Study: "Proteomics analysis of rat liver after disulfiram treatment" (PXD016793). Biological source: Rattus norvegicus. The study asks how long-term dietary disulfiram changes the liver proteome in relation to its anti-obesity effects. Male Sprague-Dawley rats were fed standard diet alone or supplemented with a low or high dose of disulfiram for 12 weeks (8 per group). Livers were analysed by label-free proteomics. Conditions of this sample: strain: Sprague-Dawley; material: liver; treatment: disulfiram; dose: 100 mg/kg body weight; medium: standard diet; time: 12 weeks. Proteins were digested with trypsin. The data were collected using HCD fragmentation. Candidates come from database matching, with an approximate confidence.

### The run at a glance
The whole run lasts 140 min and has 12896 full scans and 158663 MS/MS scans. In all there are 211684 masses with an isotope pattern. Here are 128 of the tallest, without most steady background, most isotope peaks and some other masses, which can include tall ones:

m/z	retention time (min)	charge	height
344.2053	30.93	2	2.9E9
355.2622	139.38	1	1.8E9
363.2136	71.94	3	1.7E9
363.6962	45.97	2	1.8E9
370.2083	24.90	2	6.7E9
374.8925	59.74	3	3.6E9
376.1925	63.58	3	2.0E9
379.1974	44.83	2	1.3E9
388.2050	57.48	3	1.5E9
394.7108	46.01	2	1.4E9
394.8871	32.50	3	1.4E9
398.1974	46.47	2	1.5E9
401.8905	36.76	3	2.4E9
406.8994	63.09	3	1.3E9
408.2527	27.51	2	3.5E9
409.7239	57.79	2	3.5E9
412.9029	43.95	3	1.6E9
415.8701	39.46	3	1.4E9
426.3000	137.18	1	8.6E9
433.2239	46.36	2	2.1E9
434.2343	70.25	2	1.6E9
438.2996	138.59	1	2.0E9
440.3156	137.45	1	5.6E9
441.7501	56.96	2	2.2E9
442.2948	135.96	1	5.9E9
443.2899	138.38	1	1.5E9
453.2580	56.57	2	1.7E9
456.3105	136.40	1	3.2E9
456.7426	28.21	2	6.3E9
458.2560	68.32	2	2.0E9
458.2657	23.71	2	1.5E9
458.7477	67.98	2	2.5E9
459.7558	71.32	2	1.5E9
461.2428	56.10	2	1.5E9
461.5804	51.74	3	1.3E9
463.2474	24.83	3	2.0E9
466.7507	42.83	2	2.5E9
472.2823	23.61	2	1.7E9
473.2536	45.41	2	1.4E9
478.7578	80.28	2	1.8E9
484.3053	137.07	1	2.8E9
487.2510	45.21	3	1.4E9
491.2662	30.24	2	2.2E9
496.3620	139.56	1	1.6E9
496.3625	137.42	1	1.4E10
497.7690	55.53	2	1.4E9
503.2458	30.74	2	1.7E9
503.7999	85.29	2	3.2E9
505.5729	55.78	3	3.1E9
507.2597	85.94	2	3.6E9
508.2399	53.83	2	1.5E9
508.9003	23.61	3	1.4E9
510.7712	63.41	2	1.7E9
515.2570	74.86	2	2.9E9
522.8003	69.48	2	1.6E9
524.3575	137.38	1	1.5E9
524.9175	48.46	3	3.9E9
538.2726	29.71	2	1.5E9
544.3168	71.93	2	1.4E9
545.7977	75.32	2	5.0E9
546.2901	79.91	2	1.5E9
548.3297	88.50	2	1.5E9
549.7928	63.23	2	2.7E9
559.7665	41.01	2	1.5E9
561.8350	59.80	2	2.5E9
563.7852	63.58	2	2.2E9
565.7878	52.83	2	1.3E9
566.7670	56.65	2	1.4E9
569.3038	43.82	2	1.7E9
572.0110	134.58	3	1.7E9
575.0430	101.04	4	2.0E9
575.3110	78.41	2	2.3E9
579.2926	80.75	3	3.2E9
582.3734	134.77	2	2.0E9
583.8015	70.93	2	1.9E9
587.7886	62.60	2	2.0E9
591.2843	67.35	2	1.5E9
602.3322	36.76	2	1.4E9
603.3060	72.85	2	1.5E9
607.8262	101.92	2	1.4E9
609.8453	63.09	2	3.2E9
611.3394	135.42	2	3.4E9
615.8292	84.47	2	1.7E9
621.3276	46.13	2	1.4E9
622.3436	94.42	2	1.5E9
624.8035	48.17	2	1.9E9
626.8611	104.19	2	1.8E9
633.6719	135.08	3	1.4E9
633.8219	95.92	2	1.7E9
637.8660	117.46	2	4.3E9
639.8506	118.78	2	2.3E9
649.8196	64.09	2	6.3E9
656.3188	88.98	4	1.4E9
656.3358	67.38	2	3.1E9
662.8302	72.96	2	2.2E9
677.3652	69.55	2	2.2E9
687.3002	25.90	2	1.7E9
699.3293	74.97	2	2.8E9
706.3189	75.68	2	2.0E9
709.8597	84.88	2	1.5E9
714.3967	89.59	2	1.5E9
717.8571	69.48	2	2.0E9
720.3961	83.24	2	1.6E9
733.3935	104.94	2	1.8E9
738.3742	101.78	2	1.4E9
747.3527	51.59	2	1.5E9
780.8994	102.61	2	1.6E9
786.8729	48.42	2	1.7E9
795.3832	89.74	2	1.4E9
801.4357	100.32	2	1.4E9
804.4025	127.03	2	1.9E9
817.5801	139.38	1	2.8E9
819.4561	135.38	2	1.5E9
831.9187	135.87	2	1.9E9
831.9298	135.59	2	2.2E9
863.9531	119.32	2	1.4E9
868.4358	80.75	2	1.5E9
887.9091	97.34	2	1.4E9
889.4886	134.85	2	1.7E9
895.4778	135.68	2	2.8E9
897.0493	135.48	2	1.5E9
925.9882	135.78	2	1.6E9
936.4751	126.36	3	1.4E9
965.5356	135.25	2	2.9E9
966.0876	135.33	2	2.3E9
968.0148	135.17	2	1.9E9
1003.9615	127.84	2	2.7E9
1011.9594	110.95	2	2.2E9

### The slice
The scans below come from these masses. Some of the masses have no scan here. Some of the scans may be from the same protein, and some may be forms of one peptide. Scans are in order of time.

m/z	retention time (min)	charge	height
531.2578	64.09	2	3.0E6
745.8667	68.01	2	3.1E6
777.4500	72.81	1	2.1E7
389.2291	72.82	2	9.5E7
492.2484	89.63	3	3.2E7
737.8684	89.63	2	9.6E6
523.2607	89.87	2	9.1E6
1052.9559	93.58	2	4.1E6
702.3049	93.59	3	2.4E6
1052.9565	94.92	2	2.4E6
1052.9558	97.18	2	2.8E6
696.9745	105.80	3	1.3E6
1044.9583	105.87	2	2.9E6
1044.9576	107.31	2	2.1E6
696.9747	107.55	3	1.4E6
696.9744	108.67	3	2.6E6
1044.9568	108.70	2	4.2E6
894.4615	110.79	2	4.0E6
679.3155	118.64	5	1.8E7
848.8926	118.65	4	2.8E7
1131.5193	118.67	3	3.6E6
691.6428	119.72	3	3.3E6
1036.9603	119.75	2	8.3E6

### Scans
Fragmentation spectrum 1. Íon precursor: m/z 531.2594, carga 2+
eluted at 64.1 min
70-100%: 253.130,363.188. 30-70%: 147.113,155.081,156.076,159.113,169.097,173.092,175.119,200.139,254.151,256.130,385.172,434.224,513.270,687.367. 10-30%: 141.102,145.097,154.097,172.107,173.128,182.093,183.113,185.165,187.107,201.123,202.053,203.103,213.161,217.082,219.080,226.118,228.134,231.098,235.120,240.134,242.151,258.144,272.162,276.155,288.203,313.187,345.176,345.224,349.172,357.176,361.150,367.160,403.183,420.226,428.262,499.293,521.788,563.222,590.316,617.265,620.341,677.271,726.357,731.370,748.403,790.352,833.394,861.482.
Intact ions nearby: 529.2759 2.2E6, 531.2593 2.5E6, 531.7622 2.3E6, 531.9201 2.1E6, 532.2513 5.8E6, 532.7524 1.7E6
What each peak is: 156.076 (y1 +H) | 253.130 (y2 +P) | 563.222 (y4 +YM[+15.9949]) | 677.271 (y5 +N) | 790.352 (y6 +L) | 173.092 (b2 +AT) | 272.162 (b3 +V) | 499.293 (b5 +LN) | 235.120 (y2-H2O) | 726.357 (y6-CH4SO) | 155.081 (b2-H2O) | 254.151 (b3-H2O) | 145.097 (a2)
Candidate peptides:
1. ATVLNYM[+15.9949]PH (firm)
From: Alpha-1-macroglobulin (A1m, Q63041)

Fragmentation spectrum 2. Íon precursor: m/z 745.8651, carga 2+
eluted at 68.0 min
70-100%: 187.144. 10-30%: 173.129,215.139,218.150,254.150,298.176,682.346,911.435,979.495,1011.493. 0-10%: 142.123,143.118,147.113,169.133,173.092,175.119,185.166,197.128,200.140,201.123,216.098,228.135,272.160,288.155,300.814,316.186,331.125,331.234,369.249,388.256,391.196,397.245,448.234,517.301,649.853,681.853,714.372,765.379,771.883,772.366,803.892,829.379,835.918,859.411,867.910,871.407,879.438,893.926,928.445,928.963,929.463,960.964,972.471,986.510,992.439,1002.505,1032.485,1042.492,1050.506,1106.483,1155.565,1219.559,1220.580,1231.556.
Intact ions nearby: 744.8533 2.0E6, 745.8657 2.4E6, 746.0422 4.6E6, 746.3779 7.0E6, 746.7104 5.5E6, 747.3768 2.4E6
Against scan 1, the neutral mass is about 429.21 Da heavier. Recurring here: that scan's b2 and b3. Shifted by that mass: that scan's y2 to 682.346 (y5 here), y4 to 992.439 (y7 here), y5 to 1106.483 (y8 here), y6 to 1219.559 (y9 here).
What each peak is: 175.119 (y1 +R) | 448.234 (y3 +C[+57.0215]I) | 682.346 (y5 +PH) | 829.379 (y6 +M[+15.9949]) | 992.439 (y7 +Y) | 1106.483 (y8 +N) | 1219.559 (y9 +L) | 173.092 (b2 +AT) | 272.160 (b3 +V) | 765.379 (y6-CH4SO) | 928.445 (y7-CH4SO) | 1042.492 (y8-CH4SO) | 1155.565 (y9-CH4SO) | 254.150 (b3-H2O) | 979.495 (b9-CH4SO)
Candidate peptides:
1. ATVLNYM[+15.9949]PHC[+57.0215]IR (good)
From: Alpha-1-macroglobulin (A1m, Q63041)

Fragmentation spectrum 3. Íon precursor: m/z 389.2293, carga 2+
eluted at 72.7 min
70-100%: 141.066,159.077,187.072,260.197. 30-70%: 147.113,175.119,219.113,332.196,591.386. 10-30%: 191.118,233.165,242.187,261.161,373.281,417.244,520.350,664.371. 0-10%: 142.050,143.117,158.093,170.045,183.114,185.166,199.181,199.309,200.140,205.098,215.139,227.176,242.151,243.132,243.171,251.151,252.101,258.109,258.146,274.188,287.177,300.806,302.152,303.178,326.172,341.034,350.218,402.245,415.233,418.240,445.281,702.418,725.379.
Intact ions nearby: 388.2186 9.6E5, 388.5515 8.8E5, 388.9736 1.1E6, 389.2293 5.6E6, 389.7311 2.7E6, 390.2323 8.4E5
What each peak is: 147.113 (y1 +K) | 260.197 (y2 +L) | 373.281 (y3 +I) | 520.350 (y4 +F) | 591.386 (y5 +A) | 187.072 (b2 +GE) | 258.109 (b3 +A) | 242.187 (y2-H2O) | 243.171 (y2-NH3) | 702.418 (y6-H2O) | 159.077 (a2) | 191.118 (internal AF-CO) | 199.181 (internal IL-CO) | 219.113 (internal AF) | 227.176 (internal IL) | 233.165 (internal FI-CO) | 261.161 (internal FI) | 332.196 (internal AFI) | 445.281 (internal AFIL)
Candidate peptides:
1. GEAFILK (good)
From: Alpha-1-macroglobulin (A1m, Q63041)

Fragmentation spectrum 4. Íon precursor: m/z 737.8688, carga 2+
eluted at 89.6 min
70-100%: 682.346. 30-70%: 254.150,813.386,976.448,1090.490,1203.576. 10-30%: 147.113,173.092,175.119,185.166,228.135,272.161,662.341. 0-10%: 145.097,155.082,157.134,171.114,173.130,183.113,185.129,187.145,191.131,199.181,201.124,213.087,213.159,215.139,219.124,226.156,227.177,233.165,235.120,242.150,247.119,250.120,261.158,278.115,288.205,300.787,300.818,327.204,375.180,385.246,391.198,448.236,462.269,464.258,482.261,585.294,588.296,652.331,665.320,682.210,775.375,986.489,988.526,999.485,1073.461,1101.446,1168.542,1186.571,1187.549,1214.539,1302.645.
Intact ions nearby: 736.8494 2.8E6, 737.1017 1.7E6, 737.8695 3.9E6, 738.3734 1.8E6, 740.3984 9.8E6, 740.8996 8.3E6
Relative to scan 2, the neutral mass is about 15.99 Da lighter. Shared peaks include that scan's b2, b3, y1, y3 and y5. Moved by the same mass: that scan's y6 to 813.386, y7 to 976.448, y8 to 1090.490, y9 to 1203.576.
What each peak is: 175.119 (y1 +R) | 288.205 (y2 +I) | 448.236 (y3 +C[+57.0215]) | 585.294 (y4 +H) | 682.346 (y5 +P) | 813.386 (y6 +M) | 976.448 (y7 +Y) | 1090.490 (y8 +N) | 1203.576 (y9 +L) | 1302.645 (y10 +V) | 173.092 (b2 +AT) | 272.161 (b3 +V) | 385.246 (b4 +L) | 665.320 (y5-NH3) | 1073.461 (y8-NH3) | 155.082 (b2-H2O) | 254.150 (b3-H2O) | 482.261 (b5-NH3) | 775.375 (b7-H2O) | 145.097 (a2) | 173.130 (internal TV-CO) | 183.113 (internal TV-H2O) | 185.166 (internal VL-CO) | 201.124 (internal TV) | 213.159 (internal VL) | 228.135 (internal LN) | 235.120 (internal PH) | 250.120 (internal NY-CO) | 278.115 (internal NY) | 327.204 (internal VLN) | 391.198 (internal LNY)
Candidate peptides:
1. ATVLNYMPHC[+57.0215]IR (firm)
From: Alpha-1-macroglobulin (A1m, Q63041)

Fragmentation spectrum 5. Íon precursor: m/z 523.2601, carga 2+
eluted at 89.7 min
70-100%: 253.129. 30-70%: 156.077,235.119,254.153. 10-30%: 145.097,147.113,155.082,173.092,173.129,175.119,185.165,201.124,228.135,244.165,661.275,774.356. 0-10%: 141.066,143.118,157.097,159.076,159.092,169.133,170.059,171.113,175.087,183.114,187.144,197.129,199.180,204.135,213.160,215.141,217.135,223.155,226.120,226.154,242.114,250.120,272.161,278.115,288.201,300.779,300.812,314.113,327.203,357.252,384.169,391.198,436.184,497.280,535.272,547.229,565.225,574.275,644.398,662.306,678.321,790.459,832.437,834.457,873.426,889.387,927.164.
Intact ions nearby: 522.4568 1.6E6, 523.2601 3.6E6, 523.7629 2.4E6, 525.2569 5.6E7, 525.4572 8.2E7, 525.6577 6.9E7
Against scan 1, this peptide measures about 16.00 Da lighter. Shared peaks include scan 1's b2, b3, y1 and y2. Moved by the same mass: scan 1's y4 to 547.229, y5 to 661.275, y6 to 774.356.
What each peak is: 156.077 (y1 +H) | 253.129 (y2 +P) | 384.169 (y3 +M) | 547.229 (y4 +Y) | 661.275 (y5 +N) | 774.356 (y6 +L) | 873.426 (y7 +V) | 173.092 (b2 +AT) | 272.161 (b3 +V) | 235.119 (y2-H2O) | 155.082 (b2-H2O) | 254.153 (b3-H2O) | 145.097 (a2) | 244.165 (a3) | 173.129 (internal TV-CO) | 183.114 (internal TV-H2O) | 185.165 (internal VL-CO) | 201.124 (internal TV) | 213.160 (internal VL) | 228.135 (internal LN) | 250.120 (internal NY-CO) | 278.115 (internal NY) | 327.203 (internal VLN) | 391.198 (internal LNY)
Candidate peptides:
1. ATVLNYMPH (firm)
From: Alpha-1-macroglobulin (A1m, Q63041)

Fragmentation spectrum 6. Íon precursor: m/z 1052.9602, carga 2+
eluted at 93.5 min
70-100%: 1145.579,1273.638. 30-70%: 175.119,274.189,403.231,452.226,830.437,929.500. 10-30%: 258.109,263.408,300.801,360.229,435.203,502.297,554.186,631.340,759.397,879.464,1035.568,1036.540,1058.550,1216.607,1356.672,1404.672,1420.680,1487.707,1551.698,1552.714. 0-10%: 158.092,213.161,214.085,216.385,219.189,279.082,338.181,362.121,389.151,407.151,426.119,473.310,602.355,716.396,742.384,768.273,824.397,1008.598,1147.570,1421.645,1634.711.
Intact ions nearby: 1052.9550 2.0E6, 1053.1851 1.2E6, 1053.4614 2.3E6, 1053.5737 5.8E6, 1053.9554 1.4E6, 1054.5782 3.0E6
What each peak is: 175.119 (y1 +R) | 274.189 (y2 +V) | 403.231 (y3 +E) | 502.297 (y4 +V) | 631.340 (y5 +E) | 759.397 (y6 +Q) | 830.437 (y7 +A) | 929.500 (y8 +V) | 1058.550 (y9 +E) | 1145.579 (y10 +S) | 1216.607 (y11 +A) | 1273.638 (y12 +G) | 1420.680 (y13 +M[+15.9949]) | 1551.698 (y14 +M) | 554.186 (b5) | 158.092 (y1-NH3) | 742.384 (y6-NH3) | 1356.672 (y13-CH4SO) | 1487.707 (y14-CH4SO) | 258.109 (b3-H2O) | 389.151 (b4-H2O) | 768.273 (b7-CH4SO) | 279.082 (internal MM[+15.9949]) | 426.119 (internal M[+15.9949]MM[+15.9949]) | 1552.714 (y14+i)
Candidate peptides:
1. TSSMM[+15.9949]MM[+15.9949]GASEVAQEVEVR (tentative)
2. TSSMM[+15.9949]M[+15.9949]MGASEVAQEVEVR (tentative)
The peaks do not settle the modification site.
From: Alpha-1-macroglobulin (A1m, Q63041)

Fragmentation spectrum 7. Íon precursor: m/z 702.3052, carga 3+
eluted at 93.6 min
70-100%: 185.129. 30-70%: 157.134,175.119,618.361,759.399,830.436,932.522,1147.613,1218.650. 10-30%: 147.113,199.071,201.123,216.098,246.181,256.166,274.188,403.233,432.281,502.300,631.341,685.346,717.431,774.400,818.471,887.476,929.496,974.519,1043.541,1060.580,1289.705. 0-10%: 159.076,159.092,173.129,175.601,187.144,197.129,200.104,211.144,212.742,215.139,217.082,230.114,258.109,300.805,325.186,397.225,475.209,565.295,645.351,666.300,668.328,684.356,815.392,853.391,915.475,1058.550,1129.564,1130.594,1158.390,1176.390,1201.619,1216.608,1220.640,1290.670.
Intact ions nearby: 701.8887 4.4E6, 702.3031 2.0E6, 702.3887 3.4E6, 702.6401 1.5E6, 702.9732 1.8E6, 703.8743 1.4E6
What each peak is: 175.119 (y1 +R) | 274.188 (y2 +V) | 403.233 (y3 +E) | 502.300 (y4 +V) | 631.341 (y5 +E) | 759.399 (y6 +Q) | 830.436 (y7 +A) | 929.496 (y8 +V) | 1058.550 (y9 +E) | 1216.608 (y11 +AS) | 258.109 (b3-H2O) | 1158.390 (b11-H2O) | 216.098 (internal GAS)
Candidate peptides:
1. TSSMM[+15.9949]M[+15.9949]MGASEVAQEVEVR (speculative)
2. TSSMMM[+15.9949]M[+15.9949]GASEVAQEVEVR (speculative)
3. TSSMM[+15.9949]MM[+15.9949]GASEVAQEVEVR (speculative)
4. TSSM[+15.9949]MM[+15.9949]MGASEVAQEVEVR (speculative)
The peaks do not settle the modification site.
From: Alpha-1-macroglobulin (A1m, Q63041), if the peptide is right
Likely interfering peptide: IAASQNTVWSVVK, 2+, precursor 701.89. Ions: 147.113 (y1) | 185.129 (b2) | 246.181 (y2) | 256.166 (b3) | 432.281 (y4) | 618.361 (y5) | 717.431 (y6) | 818.471 (y7) | 932.522 (y8) | 1060.580 (y9) | 1147.613 (y10) | 1218.650 (y11)

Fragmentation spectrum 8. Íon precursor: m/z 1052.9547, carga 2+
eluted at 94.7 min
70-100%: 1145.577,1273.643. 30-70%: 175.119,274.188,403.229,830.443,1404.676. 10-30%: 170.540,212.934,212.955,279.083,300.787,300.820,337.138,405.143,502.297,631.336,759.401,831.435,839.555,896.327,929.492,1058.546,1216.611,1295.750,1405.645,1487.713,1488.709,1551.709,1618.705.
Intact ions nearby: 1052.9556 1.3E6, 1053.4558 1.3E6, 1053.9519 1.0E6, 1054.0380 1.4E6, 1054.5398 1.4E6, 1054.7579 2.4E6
What each peak is: 175.119 (y1 +R) | 274.188 (y2 +V) | 403.229 (y3 +E) | 502.297 (y4 +V) | 631.336 (y5 +E) | 759.401 (y6 +Q) | 830.443 (y7 +A) | 929.492 (y8 +V) | 1058.546 (y9 +E) | 1145.577 (y10 +S) | 1216.611 (y11 +A) | 1273.643 (y12 +G) | 1404.676 (y13 +M) | 1551.709 (y14 +M[+15.9949]) | 1487.713 (y14-CH4SO) | 405.143 (b4-H2O) | 896.327 (b9-CH4SO) | 279.083 (internal M[+15.9949]M) | 1488.709 (y14-CH4SO+i)
Candidate peptides:
1. TSSM[+15.9949]MM[+15.9949]MGASEVAQEVEVR (good)
2. TSSM[+15.9949]M[+15.9949]MMGASEVAQEVEVR (speculative)
3. TSSMM[+15.9949]M[+15.9949]MGASEVAQEVEVR (speculative)
The peaks do not settle the modification site.
From: Alpha-1-macroglobulin (A1m, Q63041)

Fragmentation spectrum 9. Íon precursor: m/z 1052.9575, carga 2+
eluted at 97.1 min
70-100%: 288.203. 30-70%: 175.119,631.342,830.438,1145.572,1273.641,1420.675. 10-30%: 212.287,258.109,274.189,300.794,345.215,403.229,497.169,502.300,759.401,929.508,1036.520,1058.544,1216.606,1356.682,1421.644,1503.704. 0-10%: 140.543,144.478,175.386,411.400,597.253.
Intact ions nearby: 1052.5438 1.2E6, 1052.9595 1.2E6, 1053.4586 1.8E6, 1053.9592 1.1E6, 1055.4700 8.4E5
What each peak is: 175.119 (y1 +R) | 274.189 (y2 +V) | 403.229 (y3 +E) | 502.300 (y4 +V) | 631.342 (y5 +E) | 759.401 (y6 +Q) | 830.438 (y7 +A) | 929.508 (y8 +V) | 1058.544 (y9 +E) | 1145.572 (y10 +S) | 1273.641 (y12 +GA) | 1420.675 (y13 +M[+15.9949]) | 1356.682 (y13-CH4SO) | 1503.704 (y14-CH4SO) | 258.109 (b3-H2O)
Candidate peptides:
1. TSSMMM[+15.9949]M[+15.9949]GASEVAQEVEVR (tentative)
2. TSSMM[+15.9949]MM[+15.9949]GASEVAQEVEVR (speculative)
3. TSSM[+15.9949]MMM[+15.9949]GASEVAQEVEVR (speculative)
The peaks do not settle the modification site.
From: Alpha-1-macroglobulin (A1m, Q63041)

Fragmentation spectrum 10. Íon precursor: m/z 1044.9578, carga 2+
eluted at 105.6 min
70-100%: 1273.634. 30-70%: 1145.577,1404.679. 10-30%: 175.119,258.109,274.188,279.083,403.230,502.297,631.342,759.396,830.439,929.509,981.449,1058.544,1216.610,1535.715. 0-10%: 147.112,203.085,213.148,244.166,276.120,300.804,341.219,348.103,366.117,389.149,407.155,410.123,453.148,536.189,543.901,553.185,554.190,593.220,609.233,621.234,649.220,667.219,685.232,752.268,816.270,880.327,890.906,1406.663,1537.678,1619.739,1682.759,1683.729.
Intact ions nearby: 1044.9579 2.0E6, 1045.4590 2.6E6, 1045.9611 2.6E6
Against scan 8, the neutral mass is about 15.99 Da lighter. Shared peaks include that scan's y6, y7, y8, y9, y10, y11, y12 and y13. Moved by the same mass: scan 8's y14 to 1535.715.
What each peak is: 175.119 (y1 +R) | 274.188 (y2 +V) | 403.230 (y3 +E) | 502.297 (y4 +V) | 631.342 (y5 +E) | 759.396 (y6 +Q) | 830.439 (y7 +A) | 929.509 (y8 +V) | 1058.544 (y9 +E) | 1145.577 (y10 +S) | 1216.610 (y11 +A) | 1273.634 (y12 +G) | 1404.679 (y13 +M) | 1535.715 (y14 +M) | 1682.759 (y15 +M[+15.9949]) | 276.120 (b3 +TSS) | 407.155 (b4 +M) | 554.190 (b5 +M[+15.9949]) | 685.232 (b6 +M) | 816.270 (b7 +M) | 258.109 (b3-H2O) | 389.149 (b4-H2O) | 536.189 (b5-H2O) | 621.234 (b6-CH4SO) | 667.219 (b6-H2O) | 279.083 (internal MM[+15.9949]) | 348.103 (internal SMM[+15.9949]-H2O) | 366.117 (internal SMM[+15.9949]) | 410.123 (internal MM[+15.9949]M) | 453.148 (internal SSMM[+15.9949])
Candidate peptides:
1. TSSMM[+15.9949]MMGASEVAQEVEVR (firm)
From: Alpha-1-macroglobulin (A1m, Q63041)

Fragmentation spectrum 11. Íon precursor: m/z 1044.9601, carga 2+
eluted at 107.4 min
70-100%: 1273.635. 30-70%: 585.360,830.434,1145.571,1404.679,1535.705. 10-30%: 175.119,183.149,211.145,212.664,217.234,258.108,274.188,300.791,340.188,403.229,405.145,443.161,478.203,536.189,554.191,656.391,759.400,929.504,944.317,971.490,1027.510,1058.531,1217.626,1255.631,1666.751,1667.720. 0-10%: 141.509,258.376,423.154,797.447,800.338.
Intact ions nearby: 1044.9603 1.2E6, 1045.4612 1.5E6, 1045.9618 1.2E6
Same precursor as scan 10, but 2 min later. A modification may sit on another residue here, which would move the fragments between the two sites. Shared peaks include scan 10's y6, y7, y8, y9, y10, y12, y13 and y14.
What each peak is: 175.119 (y1 +R) | 274.188 (y2 +V) | 403.229 (y3 +E) | 759.400 (y6 +QEV) | 830.434 (y7 +A) | 929.504 (y8 +V) | 1058.531 (y9 +E) | 1145.571 (y10 +S) | 1273.635 (y12 +GA) | 1404.679 (y13 +M) | 1535.705 (y14 +M) | 1666.751 (y15 +M) | 423.154 (b4) | 554.191 (b5 +M) | 944.317 (b9) | 1255.631 (y12-H2O) | 258.108 (b3-H2O) | 405.145 (b4-H2O) | 536.189 (b5-H2O)
Candidate peptides:
1. TSSM[+15.9949]MMMGASEVAQEVEVR (firm)
From: Alpha-1-macroglobulin (A1m, Q63041)

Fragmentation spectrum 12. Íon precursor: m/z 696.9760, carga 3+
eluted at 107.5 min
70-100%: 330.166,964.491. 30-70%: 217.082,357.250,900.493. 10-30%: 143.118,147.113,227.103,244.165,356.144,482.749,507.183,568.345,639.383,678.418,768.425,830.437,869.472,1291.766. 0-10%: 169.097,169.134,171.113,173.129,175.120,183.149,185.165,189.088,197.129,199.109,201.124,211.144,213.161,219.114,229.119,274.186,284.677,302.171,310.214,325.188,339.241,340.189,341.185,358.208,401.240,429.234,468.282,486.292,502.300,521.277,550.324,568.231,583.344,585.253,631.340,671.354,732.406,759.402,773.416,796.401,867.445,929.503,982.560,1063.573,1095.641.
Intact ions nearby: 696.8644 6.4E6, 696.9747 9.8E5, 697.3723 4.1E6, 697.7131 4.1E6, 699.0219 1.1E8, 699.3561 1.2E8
What each peak is: 175.120 (y1 +R) | 274.186 (y2 +V) | 502.300 (y4 +VE) | 631.340 (y5 +E) | 759.402 (y6 +Q) | 830.437 (y7 +A) | 929.503 (y8 +V) | 189.088 (b2 +TS)
Candidate peptides:
1. TSSMMM[+15.9949]MGASEVAQEVEVR (speculative)
2. TSSMM[+15.9949]MMGASEVAQEVEVR (speculative)
3. TSSMMMM[+15.9949]GASEVAQEVEVR (speculative)
4. TSSM[+15.9949]MMMGASEVAQEVEVR (speculative)
The peaks do not settle the modification site.
From: Alpha-1-macroglobulin (A1m, Q63041)

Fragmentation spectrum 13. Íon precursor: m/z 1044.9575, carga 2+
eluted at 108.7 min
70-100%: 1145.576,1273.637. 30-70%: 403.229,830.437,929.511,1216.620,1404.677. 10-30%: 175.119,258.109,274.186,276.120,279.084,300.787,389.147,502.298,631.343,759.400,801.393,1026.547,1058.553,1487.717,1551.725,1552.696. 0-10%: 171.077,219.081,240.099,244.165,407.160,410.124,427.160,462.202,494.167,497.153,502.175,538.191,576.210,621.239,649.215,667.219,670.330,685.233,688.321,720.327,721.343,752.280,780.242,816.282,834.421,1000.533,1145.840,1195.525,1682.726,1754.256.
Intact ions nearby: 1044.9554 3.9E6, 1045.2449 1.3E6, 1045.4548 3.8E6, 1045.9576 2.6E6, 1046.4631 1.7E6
Same precursor as scan 10, but 3 min later. A modification may sit on another residue here, which would move the fragments between the two sites. Shared peaks include that scan's y7, y8, y9, y10, y11, y12, y13 and y15.
What each peak is: 175.119 (y1 +R) | 274.186 (y2 +V) | 403.229 (y3 +E) | 502.298 (y4 +V) | 631.343 (y5 +E) | 759.400 (y6 +Q) | 830.437 (y7 +A) | 929.511 (y8 +V) | 1058.553 (y9 +E) | 1145.576 (y10 +S) | 1216.620 (y11 +A) | 1273.637 (y12 +G) | 1404.677 (y13 +M) | 1551.725 (y14 +M[+15.9949]) | 1682.726 (y15 +M) | 276.120 (b3 +TSS) | 407.160 (b4 +M) | 538.191 (b5 +M) | 685.233 (b6 +M[+15.9949]) | 816.282 (b7 +M) | 1487.717 (y14-CH4SO) | 171.077 (b2-H2O) | 258.109 (b3-H2O) | 389.147 (b4-H2O) | 621.239 (b6-CH4SO) | 667.219 (b6-H2O) | 752.280 (b7-CH4SO) | 219.081 (internal SM) | 279.084 (internal MM[+15.9949]) | 410.124 (internal MMM[+15.9949]) | 497.153 (internal SMMM[+15.9949])
Candidate peptides:
1. TSSMMM[+15.9949]MGASEVAQEVEVR (firm)
From: Alpha-1-macroglobulin (A1m, Q63041)

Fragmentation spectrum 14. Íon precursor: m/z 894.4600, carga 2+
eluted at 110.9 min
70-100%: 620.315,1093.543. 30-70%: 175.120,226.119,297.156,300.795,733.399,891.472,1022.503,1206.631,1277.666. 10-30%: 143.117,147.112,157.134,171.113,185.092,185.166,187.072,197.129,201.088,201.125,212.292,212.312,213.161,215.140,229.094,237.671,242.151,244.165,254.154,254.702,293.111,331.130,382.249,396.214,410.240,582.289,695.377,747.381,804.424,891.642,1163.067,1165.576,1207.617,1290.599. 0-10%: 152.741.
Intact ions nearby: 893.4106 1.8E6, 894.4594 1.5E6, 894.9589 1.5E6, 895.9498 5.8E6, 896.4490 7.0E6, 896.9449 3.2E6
What each peak is: 175.120 (y1 +R) | 620.315 (y6) | 733.399 (y7 +I) | 804.424 (y8 +A) | 891.472 (y9 +S) | 1022.503 (y10 +M) | 1093.543 (y11 +A) | 1206.631 (y12 +L) | 1277.666 (y13 +A) | 582.289 (b6) | 695.377 (b7 +L) | 187.072 (internal GE) | 226.119 (internal PQ) | 297.156 (internal PQA) | 410.240 (internal PQAL)
Candidate peptides:
1. VGEPQALAMSAIPGAGYR (firm)
From: Alpha-1-macroglobulin (A1m, Q63041)

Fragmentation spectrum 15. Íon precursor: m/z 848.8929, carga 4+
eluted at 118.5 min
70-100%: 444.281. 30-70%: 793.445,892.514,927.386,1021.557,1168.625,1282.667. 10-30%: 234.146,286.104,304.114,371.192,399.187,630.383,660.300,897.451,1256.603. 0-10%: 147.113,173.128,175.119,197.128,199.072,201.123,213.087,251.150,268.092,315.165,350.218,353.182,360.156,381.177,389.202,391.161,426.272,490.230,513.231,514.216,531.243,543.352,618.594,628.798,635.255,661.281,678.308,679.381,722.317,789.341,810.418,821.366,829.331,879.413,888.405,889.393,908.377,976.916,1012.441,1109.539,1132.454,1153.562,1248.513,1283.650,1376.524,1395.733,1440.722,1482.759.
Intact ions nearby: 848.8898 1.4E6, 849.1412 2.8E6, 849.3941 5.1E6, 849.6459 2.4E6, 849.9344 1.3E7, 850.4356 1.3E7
What each peak is: 175.119 (y1 +R) | 635.255 (y5) | 908.377 (y7 +C[+57.0215]I) | 1132.454 (y9 +SH) | 1376.524 (y11 +ED) | 829.331 (y14²⁺ +GSH) | 927.386 (y16²⁺ +PV) | 618.594 (y16³⁺) | 976.916 (y17²⁺ +V) | 1012.441 (y18²⁺ +A) | 251.150 (b2 +IH) | 350.218 (b3 +V) | 679.381 (b6 +SLE) | 810.418 (b7 +M) | 897.451 (b8 +S) | 1109.539 (b10 +PD) | 1256.603 (b11 +F) | 628.798 (b11²⁺) | 1440.722 (b13 +LA) | 514.216 (y8-H2O²⁺) | 360.156 (internal PDF)
Candidate peptides:
1. IHVSLEMSPDFLAVPVGSHEDSHC[+57.0215]IC[+57.0215]GNER (firm)
From: Alpha-1-macroglobulin (A1m, Q63041)

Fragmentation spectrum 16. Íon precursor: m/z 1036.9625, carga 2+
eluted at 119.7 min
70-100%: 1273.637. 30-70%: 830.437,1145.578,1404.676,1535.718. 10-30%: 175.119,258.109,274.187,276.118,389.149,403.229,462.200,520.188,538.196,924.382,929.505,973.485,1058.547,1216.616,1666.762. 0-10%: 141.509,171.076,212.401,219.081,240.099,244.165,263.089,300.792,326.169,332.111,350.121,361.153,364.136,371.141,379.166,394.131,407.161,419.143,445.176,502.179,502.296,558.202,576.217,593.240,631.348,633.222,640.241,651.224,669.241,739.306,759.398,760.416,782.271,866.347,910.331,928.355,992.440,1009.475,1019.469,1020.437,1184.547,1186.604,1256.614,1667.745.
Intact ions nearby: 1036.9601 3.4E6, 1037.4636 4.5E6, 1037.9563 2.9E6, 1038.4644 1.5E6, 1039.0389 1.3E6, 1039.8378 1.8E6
Compared with scan 13, the neutral mass is about 15.99 Da lighter. Recurring here: that scan's y6, y7, y8, y9, y10, y11, y12 and y13. Shifted by that mass: that scan's b6 to 669.241, y14 to 1535.718, y15 to 1666.762.
What each peak is: 175.119 (y1 +R) | 274.187 (y2 +V) | 403.229 (y3 +E) | 502.296 (y4 +V) | 759.398 (y6 +QE) | 830.437 (y7 +A) | 929.505 (y8 +V) | 1058.547 (y9 +E) | 1145.578 (y10 +S) | 1216.616 (y11 +A) | 1273.637 (y12 +G) | 1404.676 (y13 +M) | 1535.718 (y14 +M) | 1666.762 (y15 +M) | 276.118 (b3 +TSS) | 407.161 (b4 +M) | 538.196 (b5 +M) | 669.241 (b6 +M) | 1256.614 (y12-NH3) | 171.076 (b2-H2O) | 258.109 (b3-H2O) | 389.149 (b4-H2O) | 520.188 (b5-H2O) | 651.224 (b6-H2O) | 782.271 (b7-H2O) | 910.331 (b9-H2O) | 379.166 (a4) | 219.081 (internal SM) | 263.089 (internal MM) | 332.111 (internal SMM-H2O) | 350.121 (internal SMM) | 394.131 (internal MMM)
Candidate peptides:
1. TSSMMMMGASEVAQEVEVR (firm)
From: Alpha-1-macroglobulin (A1m, Q63041)

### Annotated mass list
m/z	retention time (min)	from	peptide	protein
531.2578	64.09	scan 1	ATVLNYM[+15.9949]PH	A1m
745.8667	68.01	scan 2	ATVLNYM[+15.9949]PHC[+57.0215]IR	A1m
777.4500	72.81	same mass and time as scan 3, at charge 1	GEAFILK	A1m
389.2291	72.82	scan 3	GEAFILK	A1m
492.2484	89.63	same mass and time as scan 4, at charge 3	ATVLNYMPHC[+57.0215]IR	A1m
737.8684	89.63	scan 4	ATVLNYMPHC[+57.0215]IR	A1m
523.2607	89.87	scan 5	ATVLNYMPH	A1m
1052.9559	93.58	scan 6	TSSMM[+15.9949]MM[+15.9949]GASEVAQEVEVR (site uncertain)	A1m
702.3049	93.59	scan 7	TSSMM[+15.9949]M[+15.9949]MGASEVAQEVEVR (only a guess)	A1m, if the peptide is right
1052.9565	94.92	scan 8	TSSM[+15.9949]MM[+15.9949]MGASEVAQEVEVR (site uncertain)	A1m
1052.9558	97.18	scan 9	TSSMMM[+15.9949]M[+15.9949]GASEVAQEVEVR (site uncertain)	A1m
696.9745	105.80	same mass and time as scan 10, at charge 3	TSSMM[+15.9949]MMGASEVAQEVEVR	A1m
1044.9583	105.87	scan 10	TSSMM[+15.9949]MMGASEVAQEVEVR	A1m
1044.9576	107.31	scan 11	TSSM[+15.9949]MMMGASEVAQEVEVR	A1m
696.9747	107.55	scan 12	TSSMMM[+15.9949]MGASEVAQEVEVR (site uncertain)	A1m
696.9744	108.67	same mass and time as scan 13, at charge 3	TSSMMM[+15.9949]MGASEVAQEVEVR	A1m
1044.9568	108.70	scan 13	TSSMMM[+15.9949]MGASEVAQEVEVR	A1m
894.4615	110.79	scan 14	VGEPQALAMSAIPGAGYR	A1m
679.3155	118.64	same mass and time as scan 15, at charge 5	IHVSLEMSPDFLAVPVGSHEDSHC[+57.0215]IC[+57.0215]GNER	A1m
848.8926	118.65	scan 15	IHVSLEMSPDFLAVPVGSHEDSHC[+57.0215]IC[+57.0215]GNER	A1m
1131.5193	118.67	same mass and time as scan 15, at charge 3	IHVSLEMSPDFLAVPVGSHEDSHC[+57.0215]IC[+57.0215]GNER	A1m
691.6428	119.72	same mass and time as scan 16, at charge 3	TSSMMMMGASEVAQEVEVR	A1m
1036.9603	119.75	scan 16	TSSMMMMGASEVAQEVEVR	A1m

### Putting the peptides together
- Scans 1, 2, 3, 4, 5, 6, 8, 9, 10, 11, 12, 13, 14, 15 and 16: 6 peptides of Alpha-1-macroglobulin (A1m, Q63041). These scans cover residues 701-718, 724-742 and 819-867 of its 1500 residues. Scan 7 may belong here too.